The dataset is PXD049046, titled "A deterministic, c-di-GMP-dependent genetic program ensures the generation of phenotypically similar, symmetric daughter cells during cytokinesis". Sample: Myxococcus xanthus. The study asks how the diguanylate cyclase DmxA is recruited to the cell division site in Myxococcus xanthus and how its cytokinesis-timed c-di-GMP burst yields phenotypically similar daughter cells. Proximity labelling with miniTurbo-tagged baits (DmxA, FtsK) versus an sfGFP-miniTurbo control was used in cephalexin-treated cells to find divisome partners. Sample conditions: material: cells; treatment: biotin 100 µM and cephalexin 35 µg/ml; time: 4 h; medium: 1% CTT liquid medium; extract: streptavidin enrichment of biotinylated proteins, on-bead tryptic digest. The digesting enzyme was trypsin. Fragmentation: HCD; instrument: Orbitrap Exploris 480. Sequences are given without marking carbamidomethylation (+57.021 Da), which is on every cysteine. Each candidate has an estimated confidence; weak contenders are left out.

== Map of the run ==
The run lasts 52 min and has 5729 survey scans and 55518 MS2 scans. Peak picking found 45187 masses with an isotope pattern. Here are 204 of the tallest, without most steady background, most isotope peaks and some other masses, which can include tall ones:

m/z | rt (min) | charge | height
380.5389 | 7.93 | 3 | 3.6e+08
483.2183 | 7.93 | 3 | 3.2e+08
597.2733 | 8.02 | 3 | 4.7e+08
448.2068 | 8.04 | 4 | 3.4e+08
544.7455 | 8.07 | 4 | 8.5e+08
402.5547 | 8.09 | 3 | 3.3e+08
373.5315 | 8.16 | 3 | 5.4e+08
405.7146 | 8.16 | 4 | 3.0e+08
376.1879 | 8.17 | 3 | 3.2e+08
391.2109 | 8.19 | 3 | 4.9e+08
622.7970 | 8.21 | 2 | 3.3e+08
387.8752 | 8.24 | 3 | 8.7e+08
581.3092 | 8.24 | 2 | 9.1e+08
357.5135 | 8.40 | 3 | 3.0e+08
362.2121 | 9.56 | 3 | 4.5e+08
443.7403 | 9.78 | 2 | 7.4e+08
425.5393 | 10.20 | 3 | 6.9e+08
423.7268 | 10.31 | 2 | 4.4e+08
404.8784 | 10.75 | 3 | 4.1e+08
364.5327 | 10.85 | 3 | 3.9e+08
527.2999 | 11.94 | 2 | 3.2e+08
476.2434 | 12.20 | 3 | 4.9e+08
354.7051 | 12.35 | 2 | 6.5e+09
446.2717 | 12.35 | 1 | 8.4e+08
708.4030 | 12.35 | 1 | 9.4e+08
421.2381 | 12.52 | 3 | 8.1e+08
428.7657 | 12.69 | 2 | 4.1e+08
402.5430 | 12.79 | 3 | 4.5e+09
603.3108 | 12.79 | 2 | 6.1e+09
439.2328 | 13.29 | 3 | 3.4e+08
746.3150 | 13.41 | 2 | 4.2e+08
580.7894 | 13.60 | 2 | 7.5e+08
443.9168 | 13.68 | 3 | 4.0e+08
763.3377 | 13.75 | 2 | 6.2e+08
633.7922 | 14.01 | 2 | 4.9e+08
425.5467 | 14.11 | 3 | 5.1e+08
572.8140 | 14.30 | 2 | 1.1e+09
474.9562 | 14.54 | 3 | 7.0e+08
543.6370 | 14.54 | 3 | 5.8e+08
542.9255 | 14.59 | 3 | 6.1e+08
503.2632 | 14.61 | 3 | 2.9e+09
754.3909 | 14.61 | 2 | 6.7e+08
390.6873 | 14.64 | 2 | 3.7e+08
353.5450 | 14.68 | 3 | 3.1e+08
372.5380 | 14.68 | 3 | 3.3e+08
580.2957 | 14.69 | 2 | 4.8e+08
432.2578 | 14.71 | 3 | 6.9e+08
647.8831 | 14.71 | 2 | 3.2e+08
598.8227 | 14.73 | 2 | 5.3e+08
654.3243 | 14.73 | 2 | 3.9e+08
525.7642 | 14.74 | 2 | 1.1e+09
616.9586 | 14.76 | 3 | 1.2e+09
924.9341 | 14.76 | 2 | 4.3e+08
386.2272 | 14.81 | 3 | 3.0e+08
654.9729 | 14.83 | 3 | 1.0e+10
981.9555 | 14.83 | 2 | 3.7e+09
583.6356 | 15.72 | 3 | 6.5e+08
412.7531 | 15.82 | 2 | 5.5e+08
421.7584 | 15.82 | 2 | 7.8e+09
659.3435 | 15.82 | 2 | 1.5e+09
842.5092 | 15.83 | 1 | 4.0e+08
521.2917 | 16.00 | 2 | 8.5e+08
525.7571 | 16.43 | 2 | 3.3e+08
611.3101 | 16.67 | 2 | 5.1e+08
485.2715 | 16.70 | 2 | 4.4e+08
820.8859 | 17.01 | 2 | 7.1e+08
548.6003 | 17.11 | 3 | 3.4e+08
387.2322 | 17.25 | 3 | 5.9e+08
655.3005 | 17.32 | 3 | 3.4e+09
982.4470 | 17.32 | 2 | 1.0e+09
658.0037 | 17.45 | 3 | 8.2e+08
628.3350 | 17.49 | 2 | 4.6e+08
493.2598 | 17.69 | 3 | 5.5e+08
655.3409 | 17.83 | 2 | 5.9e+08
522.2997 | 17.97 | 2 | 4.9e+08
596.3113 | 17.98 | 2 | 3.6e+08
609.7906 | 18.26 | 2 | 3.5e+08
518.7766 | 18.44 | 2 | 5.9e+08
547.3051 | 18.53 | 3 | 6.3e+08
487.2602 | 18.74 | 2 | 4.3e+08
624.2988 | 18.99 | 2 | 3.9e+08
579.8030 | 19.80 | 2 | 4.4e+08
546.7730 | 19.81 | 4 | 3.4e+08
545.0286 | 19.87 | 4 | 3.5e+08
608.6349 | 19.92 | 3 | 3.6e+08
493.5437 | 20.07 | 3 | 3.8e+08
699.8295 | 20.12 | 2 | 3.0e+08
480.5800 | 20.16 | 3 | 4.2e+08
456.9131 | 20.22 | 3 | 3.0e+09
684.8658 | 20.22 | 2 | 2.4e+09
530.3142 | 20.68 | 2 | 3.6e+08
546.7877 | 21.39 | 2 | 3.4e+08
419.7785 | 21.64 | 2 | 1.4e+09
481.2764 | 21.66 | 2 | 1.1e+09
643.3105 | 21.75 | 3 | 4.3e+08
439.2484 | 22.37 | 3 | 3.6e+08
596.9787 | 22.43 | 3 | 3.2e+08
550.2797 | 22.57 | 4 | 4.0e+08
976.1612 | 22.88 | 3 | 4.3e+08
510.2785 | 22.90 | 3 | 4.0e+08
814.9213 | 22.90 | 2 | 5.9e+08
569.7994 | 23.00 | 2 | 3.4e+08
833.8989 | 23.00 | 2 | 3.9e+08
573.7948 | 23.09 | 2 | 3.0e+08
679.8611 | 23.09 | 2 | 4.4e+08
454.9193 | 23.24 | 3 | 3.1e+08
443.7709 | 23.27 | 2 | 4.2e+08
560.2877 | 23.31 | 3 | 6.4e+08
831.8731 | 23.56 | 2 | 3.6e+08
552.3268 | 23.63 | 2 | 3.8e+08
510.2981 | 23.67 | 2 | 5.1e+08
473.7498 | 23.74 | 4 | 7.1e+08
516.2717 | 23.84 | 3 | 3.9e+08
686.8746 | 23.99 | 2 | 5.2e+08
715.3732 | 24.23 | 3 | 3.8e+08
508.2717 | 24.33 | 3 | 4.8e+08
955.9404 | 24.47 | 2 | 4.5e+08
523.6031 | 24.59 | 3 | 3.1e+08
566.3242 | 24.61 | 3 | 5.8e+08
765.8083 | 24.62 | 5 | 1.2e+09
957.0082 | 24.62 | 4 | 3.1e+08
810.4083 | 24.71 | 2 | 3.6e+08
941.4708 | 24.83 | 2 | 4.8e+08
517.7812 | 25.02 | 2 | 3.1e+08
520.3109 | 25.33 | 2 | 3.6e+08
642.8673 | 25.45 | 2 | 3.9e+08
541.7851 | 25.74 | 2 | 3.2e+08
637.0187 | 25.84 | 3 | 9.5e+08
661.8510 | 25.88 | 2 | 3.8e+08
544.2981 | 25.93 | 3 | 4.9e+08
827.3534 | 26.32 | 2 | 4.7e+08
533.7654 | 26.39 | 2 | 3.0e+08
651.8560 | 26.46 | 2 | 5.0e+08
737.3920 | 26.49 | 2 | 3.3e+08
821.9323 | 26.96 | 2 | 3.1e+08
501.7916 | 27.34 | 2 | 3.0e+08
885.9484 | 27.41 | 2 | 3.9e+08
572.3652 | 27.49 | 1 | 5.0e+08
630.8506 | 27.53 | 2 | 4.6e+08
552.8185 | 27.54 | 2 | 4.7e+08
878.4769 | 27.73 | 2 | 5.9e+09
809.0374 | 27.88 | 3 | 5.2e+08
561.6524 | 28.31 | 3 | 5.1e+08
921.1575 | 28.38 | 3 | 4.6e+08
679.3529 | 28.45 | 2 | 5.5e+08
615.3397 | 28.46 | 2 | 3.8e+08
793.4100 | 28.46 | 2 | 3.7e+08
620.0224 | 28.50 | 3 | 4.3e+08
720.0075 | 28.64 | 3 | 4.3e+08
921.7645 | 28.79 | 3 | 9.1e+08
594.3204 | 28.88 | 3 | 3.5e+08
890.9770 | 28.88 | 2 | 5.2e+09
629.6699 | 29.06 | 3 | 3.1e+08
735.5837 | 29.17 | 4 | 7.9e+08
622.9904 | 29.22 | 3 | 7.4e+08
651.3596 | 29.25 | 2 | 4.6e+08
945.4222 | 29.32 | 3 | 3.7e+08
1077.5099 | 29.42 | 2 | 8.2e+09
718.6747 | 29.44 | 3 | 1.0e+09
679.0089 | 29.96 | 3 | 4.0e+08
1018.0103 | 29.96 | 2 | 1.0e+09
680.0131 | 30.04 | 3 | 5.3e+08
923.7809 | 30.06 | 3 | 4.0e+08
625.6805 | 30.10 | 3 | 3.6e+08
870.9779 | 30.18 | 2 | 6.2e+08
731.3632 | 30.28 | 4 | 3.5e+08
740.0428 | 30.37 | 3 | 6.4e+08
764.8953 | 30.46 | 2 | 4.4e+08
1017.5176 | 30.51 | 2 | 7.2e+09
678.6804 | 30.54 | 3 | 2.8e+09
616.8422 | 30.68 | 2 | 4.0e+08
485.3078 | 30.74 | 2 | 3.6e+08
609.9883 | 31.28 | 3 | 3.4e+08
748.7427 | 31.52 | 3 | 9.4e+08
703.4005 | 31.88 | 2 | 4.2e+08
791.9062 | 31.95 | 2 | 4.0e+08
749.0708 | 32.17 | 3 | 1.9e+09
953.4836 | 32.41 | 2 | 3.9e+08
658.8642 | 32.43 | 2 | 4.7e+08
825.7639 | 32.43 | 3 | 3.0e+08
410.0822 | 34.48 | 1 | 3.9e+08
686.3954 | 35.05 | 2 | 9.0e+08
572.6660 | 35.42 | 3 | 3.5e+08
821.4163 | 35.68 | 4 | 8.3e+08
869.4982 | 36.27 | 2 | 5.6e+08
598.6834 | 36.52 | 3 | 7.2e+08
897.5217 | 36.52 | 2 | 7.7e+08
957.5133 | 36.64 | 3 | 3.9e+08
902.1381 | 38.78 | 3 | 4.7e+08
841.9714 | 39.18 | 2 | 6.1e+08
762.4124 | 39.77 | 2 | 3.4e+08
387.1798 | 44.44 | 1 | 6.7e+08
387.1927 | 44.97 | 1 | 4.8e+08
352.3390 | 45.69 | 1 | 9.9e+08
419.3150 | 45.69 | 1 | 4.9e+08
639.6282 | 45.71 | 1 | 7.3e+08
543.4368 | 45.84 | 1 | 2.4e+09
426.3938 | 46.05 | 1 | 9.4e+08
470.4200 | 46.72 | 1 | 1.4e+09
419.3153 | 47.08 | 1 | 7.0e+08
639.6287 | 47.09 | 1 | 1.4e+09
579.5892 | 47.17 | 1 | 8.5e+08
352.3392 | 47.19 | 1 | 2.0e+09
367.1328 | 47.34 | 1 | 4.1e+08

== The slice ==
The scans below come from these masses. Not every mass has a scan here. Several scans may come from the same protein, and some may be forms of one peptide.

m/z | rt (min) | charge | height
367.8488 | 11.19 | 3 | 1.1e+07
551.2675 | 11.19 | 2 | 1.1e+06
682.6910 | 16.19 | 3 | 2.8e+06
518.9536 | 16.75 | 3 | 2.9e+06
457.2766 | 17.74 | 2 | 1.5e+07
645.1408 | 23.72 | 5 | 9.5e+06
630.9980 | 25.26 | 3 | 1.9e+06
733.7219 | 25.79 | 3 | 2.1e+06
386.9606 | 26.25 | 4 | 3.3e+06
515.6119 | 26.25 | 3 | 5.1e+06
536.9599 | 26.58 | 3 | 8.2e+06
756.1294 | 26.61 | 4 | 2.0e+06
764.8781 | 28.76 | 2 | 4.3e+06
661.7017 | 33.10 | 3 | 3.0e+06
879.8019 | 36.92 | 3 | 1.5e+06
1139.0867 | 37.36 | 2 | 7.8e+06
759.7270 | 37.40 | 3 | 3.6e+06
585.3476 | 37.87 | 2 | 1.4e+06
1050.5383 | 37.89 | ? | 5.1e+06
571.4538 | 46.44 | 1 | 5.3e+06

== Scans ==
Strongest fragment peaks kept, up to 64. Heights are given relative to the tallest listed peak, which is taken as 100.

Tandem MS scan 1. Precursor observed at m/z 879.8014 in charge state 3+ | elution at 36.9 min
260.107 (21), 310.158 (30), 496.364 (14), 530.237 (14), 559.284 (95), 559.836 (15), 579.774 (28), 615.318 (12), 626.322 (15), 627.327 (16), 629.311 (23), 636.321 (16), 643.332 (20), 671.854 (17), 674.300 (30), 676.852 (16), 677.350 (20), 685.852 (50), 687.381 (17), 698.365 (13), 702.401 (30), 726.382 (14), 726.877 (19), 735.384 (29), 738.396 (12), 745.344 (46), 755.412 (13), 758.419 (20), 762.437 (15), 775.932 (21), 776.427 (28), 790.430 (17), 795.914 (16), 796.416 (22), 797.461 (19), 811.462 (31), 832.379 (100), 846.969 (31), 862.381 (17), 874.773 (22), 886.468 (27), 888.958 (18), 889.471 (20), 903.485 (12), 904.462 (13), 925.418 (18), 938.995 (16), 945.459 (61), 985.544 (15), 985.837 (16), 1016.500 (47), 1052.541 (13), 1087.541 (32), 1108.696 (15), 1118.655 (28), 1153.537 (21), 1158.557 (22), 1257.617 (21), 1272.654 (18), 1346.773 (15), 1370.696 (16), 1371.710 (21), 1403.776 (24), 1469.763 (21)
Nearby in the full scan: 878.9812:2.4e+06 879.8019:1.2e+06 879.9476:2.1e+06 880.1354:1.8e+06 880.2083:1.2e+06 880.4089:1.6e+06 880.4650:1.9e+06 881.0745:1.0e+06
Peptide matches:
1) LILRPPLAEDLDGFAALSADPESAR [probable]
Ions assigned: b4 = 496.36 | y5 = 559.28 | b10++ = 559.84 | y6 = 674.30 | b13++ = 702.40 | y7 = 745.34 | b14++ = 775.93 | b14++ isotope = 776.43 | b15++ = 811.46 | y8 = 832.38 | b16++ = 846.97 | y9 = 945.46 | y10 = 1016.50 | y11 = 1087.54 | b10 = 1118.66 | b12 = 1346.77 | b13 = 1403.78
Likely also present: GVTLLHVDREVANADWVLDAAGTQVQAGDAVVAR, 4+, precursor 879.96. Ions: y7 = 687.38 | y8 = 758.42 | y9 = 886.47 | y10 = 985.54

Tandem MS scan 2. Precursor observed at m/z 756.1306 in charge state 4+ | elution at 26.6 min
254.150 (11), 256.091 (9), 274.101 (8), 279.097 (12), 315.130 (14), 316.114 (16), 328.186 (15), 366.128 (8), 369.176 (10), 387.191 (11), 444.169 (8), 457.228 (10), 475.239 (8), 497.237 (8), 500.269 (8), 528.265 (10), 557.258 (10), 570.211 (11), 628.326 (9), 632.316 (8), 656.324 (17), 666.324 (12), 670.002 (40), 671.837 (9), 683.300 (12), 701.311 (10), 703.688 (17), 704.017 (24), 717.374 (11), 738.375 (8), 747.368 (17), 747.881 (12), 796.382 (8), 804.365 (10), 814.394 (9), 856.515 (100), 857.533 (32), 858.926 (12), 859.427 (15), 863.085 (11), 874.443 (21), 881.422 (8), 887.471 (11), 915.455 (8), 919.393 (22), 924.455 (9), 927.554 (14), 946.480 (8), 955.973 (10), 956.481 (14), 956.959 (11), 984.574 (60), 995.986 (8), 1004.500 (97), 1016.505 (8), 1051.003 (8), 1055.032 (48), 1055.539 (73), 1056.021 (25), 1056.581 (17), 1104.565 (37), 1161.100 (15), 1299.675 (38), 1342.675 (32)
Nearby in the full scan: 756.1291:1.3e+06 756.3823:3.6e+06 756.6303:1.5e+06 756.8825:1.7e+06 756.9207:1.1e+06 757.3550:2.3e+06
Peptide matches:
1) DAGADGTLIVTPYYNKPTQEGLLEHYR [probable]
Ions assigned: internal-DGT-H2O = 256.09 | internal-DGT = 274.10 | b4 = 315.13 | y3 = 475.24 | b7-H2O = 570.21 | internal-PYYNK = 666.32 | y16+++ = 670.00 | y11++ = 671.84 | b8-H2O = 683.30 | b8 = 701.31 | y17+++ = 703.69 | y17+++ isotope = 704.02 | y5 = 717.37 | b9-H2O = 796.38 | b9 = 814.39 | y14++ = 874.44 | y7 = 887.47 | y15++ = 955.97 | y15++ isotope = 956.48 | y16-NH3++ = 995.99 | y16++ = 1004.50 | y8 = 1016.51 | y17++ = 1055.03 | y17++ isotope = 1055.54 | y18++ = 1104.57 | y19++ = 1161.10 | y11 = 1342.68
Likely also present: LVDEAGAPLSDALLK, 2+, precursor 756.42. Ions: b3 = 328.19 | b4 = 457.23 | b5 = 528.27 | b7 = 656.32 | y8 = 856.52 | y9 = 927.55 | y10 = 984.57 | y13 = 1299.68

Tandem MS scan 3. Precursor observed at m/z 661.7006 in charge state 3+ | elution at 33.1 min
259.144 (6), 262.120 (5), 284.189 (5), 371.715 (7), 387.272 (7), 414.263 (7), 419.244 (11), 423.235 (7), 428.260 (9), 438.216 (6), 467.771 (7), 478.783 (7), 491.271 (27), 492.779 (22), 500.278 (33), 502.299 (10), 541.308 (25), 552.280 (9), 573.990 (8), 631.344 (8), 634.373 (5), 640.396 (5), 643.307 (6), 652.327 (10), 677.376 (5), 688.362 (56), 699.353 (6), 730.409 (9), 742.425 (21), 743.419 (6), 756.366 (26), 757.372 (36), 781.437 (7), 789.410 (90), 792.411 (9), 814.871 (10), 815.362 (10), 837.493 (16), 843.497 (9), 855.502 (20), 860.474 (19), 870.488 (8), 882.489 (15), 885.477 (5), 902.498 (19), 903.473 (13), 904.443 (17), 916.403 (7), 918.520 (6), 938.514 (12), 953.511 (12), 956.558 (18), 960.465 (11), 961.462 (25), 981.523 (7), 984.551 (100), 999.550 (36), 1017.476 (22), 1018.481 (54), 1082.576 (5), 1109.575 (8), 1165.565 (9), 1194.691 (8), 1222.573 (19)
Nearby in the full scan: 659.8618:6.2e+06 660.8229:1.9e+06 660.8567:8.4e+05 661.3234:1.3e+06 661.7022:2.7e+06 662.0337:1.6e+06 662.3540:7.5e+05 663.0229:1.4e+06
Peptide matches:
1) FPIRVELEPLTGEDLVR [secure]
Ions assigned: b6++ = 371.72 | y3 = 387.27 | b7++ = 428.26 | y9-H2O++ = 491.27 | b8++ = 492.78 | y9++ = 500.28 | y4 = 502.30 | b9++ = 541.31 | y5 = 631.34 | y6 = 688.36 | b6 = 742.43 | y7 = 789.41 | b7-H2O = 837.49 | b7 = 855.50 | y8-NH3 = 885.48 | y8 = 902.50 | y16++ = 918.52 | a8 = 956.56 | b8 = 984.55 | y9 = 999.55 | b10 = 1194.69
Likely also present: VGFGGFGFEFTR, 2+, precursor 660.82. Ions: y3 = 423.24 | y4 = 552.28 | y6 = 756.37 | y8 = 960.47 | y9 = 1017.48

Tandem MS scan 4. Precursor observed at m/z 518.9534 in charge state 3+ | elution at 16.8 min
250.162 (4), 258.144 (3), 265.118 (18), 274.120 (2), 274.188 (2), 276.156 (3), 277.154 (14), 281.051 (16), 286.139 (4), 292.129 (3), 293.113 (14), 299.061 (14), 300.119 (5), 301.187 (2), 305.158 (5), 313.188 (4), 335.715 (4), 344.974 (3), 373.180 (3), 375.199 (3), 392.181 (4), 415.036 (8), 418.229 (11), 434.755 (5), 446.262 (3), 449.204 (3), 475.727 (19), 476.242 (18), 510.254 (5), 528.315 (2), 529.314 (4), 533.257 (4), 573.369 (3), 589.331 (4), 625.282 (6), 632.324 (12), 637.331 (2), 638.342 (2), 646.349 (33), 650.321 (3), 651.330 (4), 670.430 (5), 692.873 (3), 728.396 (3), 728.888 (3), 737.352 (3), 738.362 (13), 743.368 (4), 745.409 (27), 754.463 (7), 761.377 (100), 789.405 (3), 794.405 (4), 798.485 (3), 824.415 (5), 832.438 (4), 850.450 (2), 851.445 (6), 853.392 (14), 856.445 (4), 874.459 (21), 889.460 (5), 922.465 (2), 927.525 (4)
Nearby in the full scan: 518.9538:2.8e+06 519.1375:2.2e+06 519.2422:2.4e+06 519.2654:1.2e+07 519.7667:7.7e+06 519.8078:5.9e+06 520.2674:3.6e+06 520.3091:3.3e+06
Peptide matches:
1) VADDVKEGAPSVLVR [probable]
Ions assigned: a3 = 258.14 | y2 = 274.19 | b3 = 286.14 | y6++ = 335.72 | y10++ = 528.32 | y5 = 573.37 | b13-H2O++ = 632.32 | y6 = 670.43 | y13++ = 692.87 | y14++ = 728.40 | y8 = 798.49 | y9 = 927.53
Likely also present: YLDGLTAER, 2+, precursor 519.27. Ions: b2 = 277.15 | y3 = 375.20 | b3 = 392.18 | b4 = 449.20 | y5 = 589.33 | y6 = 646.35 | y7 = 761.38 | y8 = 874.46

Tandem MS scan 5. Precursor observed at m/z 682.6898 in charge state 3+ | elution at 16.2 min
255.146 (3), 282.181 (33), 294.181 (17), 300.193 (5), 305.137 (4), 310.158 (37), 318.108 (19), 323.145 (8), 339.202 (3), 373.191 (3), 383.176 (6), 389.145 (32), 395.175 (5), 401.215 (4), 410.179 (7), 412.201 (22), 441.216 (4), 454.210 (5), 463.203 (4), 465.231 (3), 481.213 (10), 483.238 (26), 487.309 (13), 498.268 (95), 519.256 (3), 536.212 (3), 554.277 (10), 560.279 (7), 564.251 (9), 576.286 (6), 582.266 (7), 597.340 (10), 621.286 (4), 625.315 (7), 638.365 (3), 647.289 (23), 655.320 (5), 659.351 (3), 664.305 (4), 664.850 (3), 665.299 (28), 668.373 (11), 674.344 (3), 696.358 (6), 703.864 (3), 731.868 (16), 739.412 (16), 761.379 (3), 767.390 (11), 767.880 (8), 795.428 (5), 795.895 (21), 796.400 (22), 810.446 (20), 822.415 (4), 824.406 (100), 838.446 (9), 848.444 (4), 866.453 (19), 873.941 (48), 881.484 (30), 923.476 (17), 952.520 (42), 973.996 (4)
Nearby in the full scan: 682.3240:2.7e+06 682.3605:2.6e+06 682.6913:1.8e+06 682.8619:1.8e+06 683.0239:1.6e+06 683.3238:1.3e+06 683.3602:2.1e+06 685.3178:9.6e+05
Peptide matches:
1) VTVVGGAGSNSTAETIDGVRR [probable]
Ions assigned: b3-H2O = 282.18 | b3 = 300.19 | y4 = 487.31 | y14++ = 731.87 | y15++ = 767.39 | y16++ = 795.90 | y16++ isotope = 796.40 | y17++ = 824.41 | y18++ = 873.94 | y19++ = 923.48 | y20++ = 974.00

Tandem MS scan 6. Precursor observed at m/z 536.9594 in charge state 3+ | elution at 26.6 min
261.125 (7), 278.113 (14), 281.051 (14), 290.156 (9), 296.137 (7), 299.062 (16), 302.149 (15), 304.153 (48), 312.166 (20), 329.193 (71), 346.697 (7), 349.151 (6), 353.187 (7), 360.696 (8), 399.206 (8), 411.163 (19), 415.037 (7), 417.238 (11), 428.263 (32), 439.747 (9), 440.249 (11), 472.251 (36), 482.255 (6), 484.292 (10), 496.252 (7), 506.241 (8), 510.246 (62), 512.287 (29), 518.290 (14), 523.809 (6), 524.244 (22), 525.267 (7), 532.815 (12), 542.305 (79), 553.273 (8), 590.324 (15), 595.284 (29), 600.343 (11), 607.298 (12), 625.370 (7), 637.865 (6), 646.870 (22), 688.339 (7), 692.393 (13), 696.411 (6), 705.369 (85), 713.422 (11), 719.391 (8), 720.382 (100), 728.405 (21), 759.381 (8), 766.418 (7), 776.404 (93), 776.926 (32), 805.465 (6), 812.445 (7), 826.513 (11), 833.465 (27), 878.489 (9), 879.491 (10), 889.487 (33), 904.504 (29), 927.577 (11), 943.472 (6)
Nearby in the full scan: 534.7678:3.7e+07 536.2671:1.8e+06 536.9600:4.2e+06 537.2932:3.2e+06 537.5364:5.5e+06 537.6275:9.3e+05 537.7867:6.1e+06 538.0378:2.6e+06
Peptide matches:
1) AHPGFPIIAYNVPGR [secure]
Ions assigned: internal-YN = 278.11 | internal-PGF = 302.15 | b6++ = 304.15 | y3-NH3 = 312.17 | y3 = 329.19 | internal-AYN = 349.15 | y6++ = 353.19 | b7++ = 360.70 | internal-PGFP = 399.21 | b8++ = 417.24 | y4 = 428.26 | b5 = 510.25 | internal-PGFPI = 512.29 | y5 = 542.31 | b6 = 607.30 | internal-PGFPII = 625.37 | y6-NH3 = 688.34 | a7 = 692.39 | y6 = 705.37 | b7 = 720.38 | y7-NH3 = 759.38 | y7 = 776.40 | b8 = 833.47 | y8 = 889.49 | b9 = 904.50
Likely also present: SHADLAPYIDHTLLKPEAR, 4+, precursor 537.54. Ions: b3 = 296.14 | b4 = 411.16 | y4 = 472.25 | b5 = 524.24 | b6 = 595.28 | y5 = 600.34 | y7 = 826.51

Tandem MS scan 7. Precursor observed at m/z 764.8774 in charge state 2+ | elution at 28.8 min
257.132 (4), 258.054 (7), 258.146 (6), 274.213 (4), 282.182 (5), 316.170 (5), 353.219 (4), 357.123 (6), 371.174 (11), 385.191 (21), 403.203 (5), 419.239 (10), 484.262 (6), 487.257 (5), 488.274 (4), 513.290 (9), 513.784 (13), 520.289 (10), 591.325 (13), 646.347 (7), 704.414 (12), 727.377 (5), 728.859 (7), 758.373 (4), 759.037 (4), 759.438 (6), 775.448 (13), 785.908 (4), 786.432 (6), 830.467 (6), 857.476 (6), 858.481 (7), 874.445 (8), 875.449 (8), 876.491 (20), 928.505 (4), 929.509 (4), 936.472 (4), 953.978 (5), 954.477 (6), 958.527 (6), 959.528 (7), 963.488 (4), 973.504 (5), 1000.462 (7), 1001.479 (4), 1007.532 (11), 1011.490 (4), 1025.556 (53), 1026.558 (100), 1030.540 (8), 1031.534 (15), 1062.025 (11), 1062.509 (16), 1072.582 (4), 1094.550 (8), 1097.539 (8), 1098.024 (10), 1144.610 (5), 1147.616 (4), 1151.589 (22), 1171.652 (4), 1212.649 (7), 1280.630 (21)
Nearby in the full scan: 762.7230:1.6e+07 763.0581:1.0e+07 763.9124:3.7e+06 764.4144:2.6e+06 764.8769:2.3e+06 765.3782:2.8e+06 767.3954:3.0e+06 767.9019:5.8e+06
Peptide matches:
1) TFEGSMTALATPFR [secure]
Ions assigned: y3 = 419.24 | y4 = 520.29 | y5 = 591.33 | y6 = 704.41 | y7 = 775.45 | y8-H2O = 858.48 | y8 = 876.49 | y9 = 1007.53 | y10 = 1094.55 | y11 = 1151.59 | y12 = 1280.63
Likely also present: AAREEGIFVGISTGAALSAVNQK, 3+, precursor 763.74. Ions: y6 = 646.35 | b7 = 727.38 | y7 = 759.44 | b8 = 874.45 | y10 = 958.53 | b9 = 973.50

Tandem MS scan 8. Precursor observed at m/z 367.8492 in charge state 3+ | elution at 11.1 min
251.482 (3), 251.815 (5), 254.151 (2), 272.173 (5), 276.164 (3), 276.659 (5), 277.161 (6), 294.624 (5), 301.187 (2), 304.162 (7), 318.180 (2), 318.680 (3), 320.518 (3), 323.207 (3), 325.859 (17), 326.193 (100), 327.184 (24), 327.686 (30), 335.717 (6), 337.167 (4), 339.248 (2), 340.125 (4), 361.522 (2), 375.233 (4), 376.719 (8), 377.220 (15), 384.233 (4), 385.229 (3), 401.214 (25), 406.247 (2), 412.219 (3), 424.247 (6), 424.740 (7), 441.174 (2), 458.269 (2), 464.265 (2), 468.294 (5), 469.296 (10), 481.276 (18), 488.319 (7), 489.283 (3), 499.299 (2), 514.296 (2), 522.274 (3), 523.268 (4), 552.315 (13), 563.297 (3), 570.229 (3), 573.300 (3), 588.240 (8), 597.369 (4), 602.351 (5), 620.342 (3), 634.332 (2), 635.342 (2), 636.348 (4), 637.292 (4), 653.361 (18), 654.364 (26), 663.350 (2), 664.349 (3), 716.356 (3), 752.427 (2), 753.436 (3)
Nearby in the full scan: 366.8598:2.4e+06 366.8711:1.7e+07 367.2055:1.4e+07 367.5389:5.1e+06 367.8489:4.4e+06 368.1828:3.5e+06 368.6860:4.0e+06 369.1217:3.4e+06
Peptide matches:
1) FTHSDLPER [probable]
Ions assigned: b5++ = 294.62 | y2 = 304.16 | y3 = 401.21 | y4 = 514.30 | b5-H2O = 570.23 | b5 = 588.24 | y6 = 716.36

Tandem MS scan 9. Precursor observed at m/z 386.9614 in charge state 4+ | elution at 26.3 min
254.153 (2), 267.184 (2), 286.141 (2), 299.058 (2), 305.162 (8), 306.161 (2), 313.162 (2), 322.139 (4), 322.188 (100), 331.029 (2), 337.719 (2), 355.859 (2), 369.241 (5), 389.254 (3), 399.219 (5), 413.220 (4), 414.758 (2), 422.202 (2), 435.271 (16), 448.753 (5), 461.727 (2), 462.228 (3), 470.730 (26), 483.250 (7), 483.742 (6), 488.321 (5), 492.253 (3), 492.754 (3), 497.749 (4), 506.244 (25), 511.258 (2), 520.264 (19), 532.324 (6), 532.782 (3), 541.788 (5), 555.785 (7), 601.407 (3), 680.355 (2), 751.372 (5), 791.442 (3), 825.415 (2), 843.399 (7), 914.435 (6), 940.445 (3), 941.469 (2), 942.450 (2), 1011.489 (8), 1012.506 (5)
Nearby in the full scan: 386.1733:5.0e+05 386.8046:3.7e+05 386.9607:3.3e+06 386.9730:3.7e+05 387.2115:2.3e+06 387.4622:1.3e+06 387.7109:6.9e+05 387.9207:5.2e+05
Peptide matches:
1) VPYKHEGLDALFR [probable]
Ions assigned: internal-GLD = 286.14 | y2-NH3 = 305.16 | y2 = 322.19 | y3 = 435.27 | b9-H2O++ = 511.26 | b9++ = 520.26 | b10++ = 555.79 | y7 = 791.44

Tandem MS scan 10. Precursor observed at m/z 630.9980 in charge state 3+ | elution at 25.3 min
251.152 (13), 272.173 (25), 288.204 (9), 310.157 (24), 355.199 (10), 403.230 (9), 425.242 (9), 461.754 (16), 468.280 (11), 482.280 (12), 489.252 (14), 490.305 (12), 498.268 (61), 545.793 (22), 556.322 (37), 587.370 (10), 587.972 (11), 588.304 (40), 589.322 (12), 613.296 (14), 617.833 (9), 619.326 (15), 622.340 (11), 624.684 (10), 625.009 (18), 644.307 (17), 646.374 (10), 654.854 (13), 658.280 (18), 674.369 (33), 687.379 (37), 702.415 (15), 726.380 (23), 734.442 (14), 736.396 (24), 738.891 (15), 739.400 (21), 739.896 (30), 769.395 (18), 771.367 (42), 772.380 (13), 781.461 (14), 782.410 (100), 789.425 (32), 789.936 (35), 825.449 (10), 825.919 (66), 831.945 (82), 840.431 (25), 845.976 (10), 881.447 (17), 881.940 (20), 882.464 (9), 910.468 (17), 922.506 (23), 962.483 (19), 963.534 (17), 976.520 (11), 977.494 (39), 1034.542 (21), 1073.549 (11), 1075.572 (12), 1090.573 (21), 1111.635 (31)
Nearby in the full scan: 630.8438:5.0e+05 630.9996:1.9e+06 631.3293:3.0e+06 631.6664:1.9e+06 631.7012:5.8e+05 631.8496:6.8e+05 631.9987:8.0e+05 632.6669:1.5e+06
Peptide matches:
1) EVVSELDRYIVGQNAAK [probable]
Ions assigned: y4 = 403.23 | y6 = 588.30 | y11++ = 617.83 | p-H2O+++ = 625.01 | y12++ = 674.37 | y7 = 687.38 | y13++ = 738.89 | b7 = 772.38 | y14++ = 782.41 | y15++ = 831.95 | b8-H2O = 910.47 | y9 = 963.53
Likely also present: IHYEDIPTPVLDPEPR, 3+, precursor 630.99. Ions: b2 = 251.15 | y2 = 272.17 | y4 = 498.27 | y5 = 613.30 | b5 = 658.28 | y6 = 726.38 | b6 = 771.37 | y7 = 825.45

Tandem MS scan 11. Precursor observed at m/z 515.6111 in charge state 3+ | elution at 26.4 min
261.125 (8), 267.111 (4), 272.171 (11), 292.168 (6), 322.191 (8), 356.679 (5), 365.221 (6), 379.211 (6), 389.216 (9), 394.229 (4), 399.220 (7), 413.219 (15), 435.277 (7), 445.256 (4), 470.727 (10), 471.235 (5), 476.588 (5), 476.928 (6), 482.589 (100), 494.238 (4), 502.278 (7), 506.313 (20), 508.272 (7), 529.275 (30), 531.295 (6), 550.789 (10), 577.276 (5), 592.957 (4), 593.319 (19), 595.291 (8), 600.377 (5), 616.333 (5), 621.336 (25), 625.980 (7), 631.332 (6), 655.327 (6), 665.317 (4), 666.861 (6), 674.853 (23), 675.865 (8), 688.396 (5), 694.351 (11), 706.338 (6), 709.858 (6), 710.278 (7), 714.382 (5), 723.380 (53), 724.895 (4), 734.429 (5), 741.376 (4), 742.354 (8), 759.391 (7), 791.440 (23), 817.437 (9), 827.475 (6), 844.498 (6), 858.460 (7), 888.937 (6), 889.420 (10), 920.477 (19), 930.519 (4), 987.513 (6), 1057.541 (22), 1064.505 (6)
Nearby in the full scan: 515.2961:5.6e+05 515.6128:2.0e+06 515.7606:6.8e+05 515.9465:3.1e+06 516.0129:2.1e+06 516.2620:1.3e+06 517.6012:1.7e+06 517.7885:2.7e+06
Same neutral mass as scan 9, at another charge and at about the same time. Shared peaks include that scan's y2, y3 and y7.
Peptide matches:
1) VPYKHEGLDALFR [secure]
Ions assigned: y2 = 322.19 | internal-PYK = 389.22 | y3 = 435.28 | y12+++ = 482.59 | y4 = 506.31 | y9++ = 529.28 | y10++ = 593.32 | y5 = 621.34 | y11++ = 674.85 | y12-H2O++ = 714.38 | y12++ = 723.38 | y6 = 734.43 | y7 = 791.44 | y8 = 920.48 | y9 = 1057.54

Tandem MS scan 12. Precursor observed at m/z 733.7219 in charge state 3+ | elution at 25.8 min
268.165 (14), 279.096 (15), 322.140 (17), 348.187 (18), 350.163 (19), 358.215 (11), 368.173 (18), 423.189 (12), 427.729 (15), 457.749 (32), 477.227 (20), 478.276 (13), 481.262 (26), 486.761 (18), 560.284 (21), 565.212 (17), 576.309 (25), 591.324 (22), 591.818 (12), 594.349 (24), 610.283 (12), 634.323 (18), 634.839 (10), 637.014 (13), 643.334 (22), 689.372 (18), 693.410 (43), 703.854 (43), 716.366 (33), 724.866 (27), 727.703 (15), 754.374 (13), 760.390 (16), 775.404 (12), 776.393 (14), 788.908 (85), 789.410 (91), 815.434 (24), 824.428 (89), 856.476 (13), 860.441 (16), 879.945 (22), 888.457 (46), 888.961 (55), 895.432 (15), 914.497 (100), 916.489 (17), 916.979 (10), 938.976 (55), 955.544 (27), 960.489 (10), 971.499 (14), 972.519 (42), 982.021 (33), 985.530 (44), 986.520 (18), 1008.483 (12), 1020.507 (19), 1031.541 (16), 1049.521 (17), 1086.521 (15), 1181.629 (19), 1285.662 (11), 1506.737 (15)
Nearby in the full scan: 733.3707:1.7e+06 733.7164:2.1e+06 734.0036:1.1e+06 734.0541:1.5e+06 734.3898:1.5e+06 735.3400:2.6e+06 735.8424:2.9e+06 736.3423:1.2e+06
Peptide matches:
1) HVMILVYDDKAPQIVESNK [secure]
Ions assigned: y3 = 348.19 | b3-H2O = 350.16 | internal-MIL = 358.22 | b3 = 368.17 | y8++ = 457.75 | y4 = 477.23 | b4 = 481.26 | y5 = 576.31 | b5 = 594.35 | b11-H2O++ = 634.32 | b11++ = 643.33 | y6 = 689.37 | b6 = 693.41 | p-H2O+++ = 727.70 | b7 = 856.48 | y8 = 914.50 | y16++ = 916.49 | b8 = 971.50 | y17++ = 982.02 | y9 = 985.53 | y18++ = 1031.54 | b9 = 1086.52 | b11 = 1285.66 | y13 = 1506.74

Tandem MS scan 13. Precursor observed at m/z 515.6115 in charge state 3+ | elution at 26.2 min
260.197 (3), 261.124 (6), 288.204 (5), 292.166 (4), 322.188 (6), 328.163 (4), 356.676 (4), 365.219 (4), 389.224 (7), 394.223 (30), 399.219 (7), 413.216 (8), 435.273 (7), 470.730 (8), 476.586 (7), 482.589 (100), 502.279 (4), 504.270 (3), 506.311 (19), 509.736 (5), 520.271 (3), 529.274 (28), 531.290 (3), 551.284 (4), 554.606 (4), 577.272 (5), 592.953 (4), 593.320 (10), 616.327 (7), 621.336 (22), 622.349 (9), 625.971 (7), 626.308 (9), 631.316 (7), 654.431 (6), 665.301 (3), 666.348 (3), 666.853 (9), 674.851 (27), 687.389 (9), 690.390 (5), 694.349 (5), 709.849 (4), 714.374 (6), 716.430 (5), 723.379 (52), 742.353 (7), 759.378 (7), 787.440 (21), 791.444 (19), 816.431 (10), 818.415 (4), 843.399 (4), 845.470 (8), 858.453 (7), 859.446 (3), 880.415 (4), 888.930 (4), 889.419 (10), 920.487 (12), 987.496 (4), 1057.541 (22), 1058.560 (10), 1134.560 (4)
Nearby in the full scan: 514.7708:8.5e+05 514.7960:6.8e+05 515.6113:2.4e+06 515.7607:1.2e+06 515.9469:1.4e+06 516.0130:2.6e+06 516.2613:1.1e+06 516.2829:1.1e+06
The same precursor as scan 11 and at about the same time. Recurring here: scan 11's y7, y8, y9, y9++, y10++, y11++, y12++ and y12+++.
Peptide matches:
1) VPYKHEGLDALFR [secure]
Ions assigned: y2 = 322.19 | y3 = 435.27 | y12+++ = 482.59 | y4 = 506.31 | b9++ = 520.27 | y9++ = 529.27 | y10++ = 593.32 | y5 = 621.34 | y11-NH3++ = 666.35 | y11++ = 674.85 | y12-H2O++ = 714.37 | y12++ = 723.38 | y7 = 791.44 | y8 = 920.49 | y9 = 1057.54
Likely also present: AIVDDKHFFEVQEHFAK, 4+, precursor 515.76. Ions: y3 = 365.22 | y4 = 502.28 | y5 = 631.32 | y6 = 759.38 | y7 = 858.45 | y8 = 987.50 | y9 = 1134.56

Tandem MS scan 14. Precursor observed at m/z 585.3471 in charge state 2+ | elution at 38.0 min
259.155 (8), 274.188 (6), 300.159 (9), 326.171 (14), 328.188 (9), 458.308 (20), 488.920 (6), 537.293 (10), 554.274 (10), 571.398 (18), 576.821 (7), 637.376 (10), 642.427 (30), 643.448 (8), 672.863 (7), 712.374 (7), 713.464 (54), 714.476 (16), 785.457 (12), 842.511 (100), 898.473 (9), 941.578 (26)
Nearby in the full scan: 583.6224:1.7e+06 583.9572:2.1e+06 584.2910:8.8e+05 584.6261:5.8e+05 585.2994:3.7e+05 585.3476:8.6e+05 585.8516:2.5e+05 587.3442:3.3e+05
Peptide matches:
1) DLVEAAIALVR [secure]
Ions assigned: y2 = 274.19 | b3 = 328.19 | y4 = 458.31 | y5 = 571.40 | y6 = 642.43 | y7 = 713.46 | y8 = 842.51 | y9 = 941.58

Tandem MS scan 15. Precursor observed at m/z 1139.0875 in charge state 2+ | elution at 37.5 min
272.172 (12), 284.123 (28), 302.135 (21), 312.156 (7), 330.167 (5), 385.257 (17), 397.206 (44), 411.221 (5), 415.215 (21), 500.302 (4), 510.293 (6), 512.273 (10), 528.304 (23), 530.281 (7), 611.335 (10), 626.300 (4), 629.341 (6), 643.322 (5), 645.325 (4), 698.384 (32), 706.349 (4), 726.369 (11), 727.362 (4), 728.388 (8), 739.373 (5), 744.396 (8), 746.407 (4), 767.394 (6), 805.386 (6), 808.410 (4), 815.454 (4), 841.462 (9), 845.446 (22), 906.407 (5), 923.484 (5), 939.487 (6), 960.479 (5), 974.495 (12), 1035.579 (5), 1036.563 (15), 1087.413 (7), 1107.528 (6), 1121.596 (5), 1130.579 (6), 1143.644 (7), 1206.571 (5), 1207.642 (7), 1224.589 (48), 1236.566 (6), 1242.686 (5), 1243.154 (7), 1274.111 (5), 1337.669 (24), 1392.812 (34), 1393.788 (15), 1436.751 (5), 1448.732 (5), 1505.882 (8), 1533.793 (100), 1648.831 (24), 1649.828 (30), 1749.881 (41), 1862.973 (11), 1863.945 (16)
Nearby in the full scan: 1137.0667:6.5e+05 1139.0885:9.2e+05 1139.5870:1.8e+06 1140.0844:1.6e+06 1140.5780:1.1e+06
Peptide matches:
1) DVSILTDPVISYEFPTDLPR [secure]
Ions assigned: y2 = 272.17 | b3-H2O = 284.12 | b3 = 302.14 | internal-DPV = 312.16 | internal-LTD = 330.17 | y3 = 385.26 | b4-H2O = 397.21 | b4 = 415.22 | b5-H2O = 510.29 | b5 = 528.30 | b6-H2O = 611.34 | b6 = 629.34 | y6 = 698.38 | b7-H2O = 726.37 | y13++ = 767.39 | y7 = 845.45 | y16-NH3++ = 923.48 | y8 = 974.50 | b10-H2O = 1035.58 | p-NH3++ = 1130.58 | y10-H2O = 1206.57 | y10 = 1224.59 | y11 = 1337.67 | y12 = 1436.75 | y13 = 1533.79 | y14 = 1648.83 | y14 isotope = 1649.83 | y15 = 1749.88 | y16 = 1862.97

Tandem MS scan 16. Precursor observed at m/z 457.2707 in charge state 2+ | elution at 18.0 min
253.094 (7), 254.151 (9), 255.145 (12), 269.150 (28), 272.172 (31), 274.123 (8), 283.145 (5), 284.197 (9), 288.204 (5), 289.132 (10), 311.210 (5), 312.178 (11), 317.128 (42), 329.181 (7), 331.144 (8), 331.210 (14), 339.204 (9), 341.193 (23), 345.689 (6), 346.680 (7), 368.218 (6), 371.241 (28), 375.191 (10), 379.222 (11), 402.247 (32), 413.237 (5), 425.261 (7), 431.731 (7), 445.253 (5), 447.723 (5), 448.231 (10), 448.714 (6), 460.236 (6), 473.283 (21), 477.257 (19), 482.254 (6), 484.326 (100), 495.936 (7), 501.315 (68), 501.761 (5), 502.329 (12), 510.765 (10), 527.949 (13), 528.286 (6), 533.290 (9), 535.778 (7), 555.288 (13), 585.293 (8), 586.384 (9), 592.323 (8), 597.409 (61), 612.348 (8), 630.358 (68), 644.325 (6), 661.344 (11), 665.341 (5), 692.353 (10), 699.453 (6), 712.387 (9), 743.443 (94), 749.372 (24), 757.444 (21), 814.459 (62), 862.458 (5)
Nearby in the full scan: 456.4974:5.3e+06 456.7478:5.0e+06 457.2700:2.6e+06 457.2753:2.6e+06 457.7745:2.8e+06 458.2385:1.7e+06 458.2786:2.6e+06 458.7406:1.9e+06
Peptide matches:
1) VGCIIVPR [probable]
Ions assigned: y2-NH3 = 255.15 | y2 = 272.17 | a3 = 289.13 | b3 = 317.13 | internal-GCI = 331.14 | y3 = 371.24 | y6++ = 379.22 | y4 = 484.33 | y5 = 597.41 | y6 = 757.44 | y7 = 814.46
Likely also present: AVLEVAGVR, 2+, precursor 457.28. Ions: b3 = 284.20 | y3 = 331.21 | y4 = 402.25 | b4 = 413.24 | y5 = 501.32 | y6 = 630.36 | y7 = 743.44

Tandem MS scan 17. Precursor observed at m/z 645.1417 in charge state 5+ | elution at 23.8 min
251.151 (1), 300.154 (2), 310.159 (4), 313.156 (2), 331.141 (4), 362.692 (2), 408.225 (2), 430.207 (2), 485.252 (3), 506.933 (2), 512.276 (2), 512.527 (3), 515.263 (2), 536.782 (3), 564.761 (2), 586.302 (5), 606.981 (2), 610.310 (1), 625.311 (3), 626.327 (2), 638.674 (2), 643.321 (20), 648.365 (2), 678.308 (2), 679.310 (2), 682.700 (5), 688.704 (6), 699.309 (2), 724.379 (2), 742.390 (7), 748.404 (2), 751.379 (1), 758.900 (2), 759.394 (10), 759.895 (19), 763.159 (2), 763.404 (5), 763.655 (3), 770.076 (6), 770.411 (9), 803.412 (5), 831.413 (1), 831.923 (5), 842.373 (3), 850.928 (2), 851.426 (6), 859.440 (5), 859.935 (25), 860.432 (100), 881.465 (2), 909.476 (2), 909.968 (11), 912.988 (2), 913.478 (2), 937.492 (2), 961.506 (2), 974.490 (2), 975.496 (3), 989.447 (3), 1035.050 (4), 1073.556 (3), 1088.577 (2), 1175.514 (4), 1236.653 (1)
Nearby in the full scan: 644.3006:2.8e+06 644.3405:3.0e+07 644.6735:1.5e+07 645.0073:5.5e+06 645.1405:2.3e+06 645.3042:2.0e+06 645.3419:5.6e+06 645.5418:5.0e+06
Peptide matches: no confident match

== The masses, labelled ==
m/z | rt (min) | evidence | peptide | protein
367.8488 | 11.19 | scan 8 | FTHSDLPER | MBL fold metallo-hydrolase (A0A7Y4IJB1)
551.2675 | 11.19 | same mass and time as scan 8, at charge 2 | FTHSDLPER | MBL fold metallo-hydrolase (A0A7Y4IJB1)
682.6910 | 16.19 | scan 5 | VTVVGGAGSNSTAETIDGVRR | dapA
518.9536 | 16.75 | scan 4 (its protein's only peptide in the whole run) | VADDVKEGAPSVLVR | Cytochrome c biogenesis protein CcmE (A0A4Y6DGP2) (rests on one peptide)
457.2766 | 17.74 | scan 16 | VGCIIVPR | MBL fold metallo-hydrolase (A0A7Y4IJB1)
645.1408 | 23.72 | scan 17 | unassigned | -
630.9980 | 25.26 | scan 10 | EVVSELDRYIVGQNAAK | hslU
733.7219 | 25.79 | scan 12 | HVMILVYDDKAPQIVESNK | MBL fold metallo-hydrolase (A0A7Y4IJB1)
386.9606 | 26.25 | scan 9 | VPYKHEGLDALFR | MBL fold metallo-hydrolase (A0A7Y4IJB1)
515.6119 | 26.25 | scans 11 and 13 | VPYKHEGLDALFR | MBL fold metallo-hydrolase (A0A7Y4IJB1)
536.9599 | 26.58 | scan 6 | AHPGFPIIAYNVPGR | dapA
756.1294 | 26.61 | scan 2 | DAGADGTLIVTPYYNKPTQEGLLEHYR | dapA
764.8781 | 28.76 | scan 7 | TFEGSMTALATPFR | dapA
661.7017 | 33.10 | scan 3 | FPIRVELEPLTGEDLVR | hslU
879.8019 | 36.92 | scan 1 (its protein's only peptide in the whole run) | LILRPPLAEDLDGFAALSADPESAR | GNAT family N-acetyltransferase (A0AAE6KSP3) (rests on one peptide)
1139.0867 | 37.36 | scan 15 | DVSILTDPVISYEFPTDLPR | MBL fold metallo-hydrolase (A0A7Y4IJB1)
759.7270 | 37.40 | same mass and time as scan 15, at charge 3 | DVSILTDPVISYEFPTDLPR | MBL fold metallo-hydrolase (A0A7Y4IJB1)
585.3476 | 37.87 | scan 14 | DLVEAAIALVR | hslU
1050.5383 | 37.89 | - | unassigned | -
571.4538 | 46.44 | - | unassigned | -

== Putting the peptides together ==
- Scans 2, 5, 6 and 7: 4 peptides of 4-hydroxy-tetrahydrodipicolinate synthase (dapA, Q1CZV8). These scans cover residues 3-16, 72-92, 95-121 and 126-140 of its 295 residues.
- Scans 3, 10 and 14: 3 peptides of ATP-dependent protease ATPase subunit HslU (hslU, Q1D801). These scans cover residues 8-24, 102-112 and 342-358 of its 459 residues.
- Scans 8, 9, 11, 12, 13, 15 and 16: 5 peptides of MBL fold metallo-hydrolase (HNV28_16430, A0A7Y4IJB1). These scans cover residues 192-204, 265-293, 319-326 and 487-505 of its 529 residues.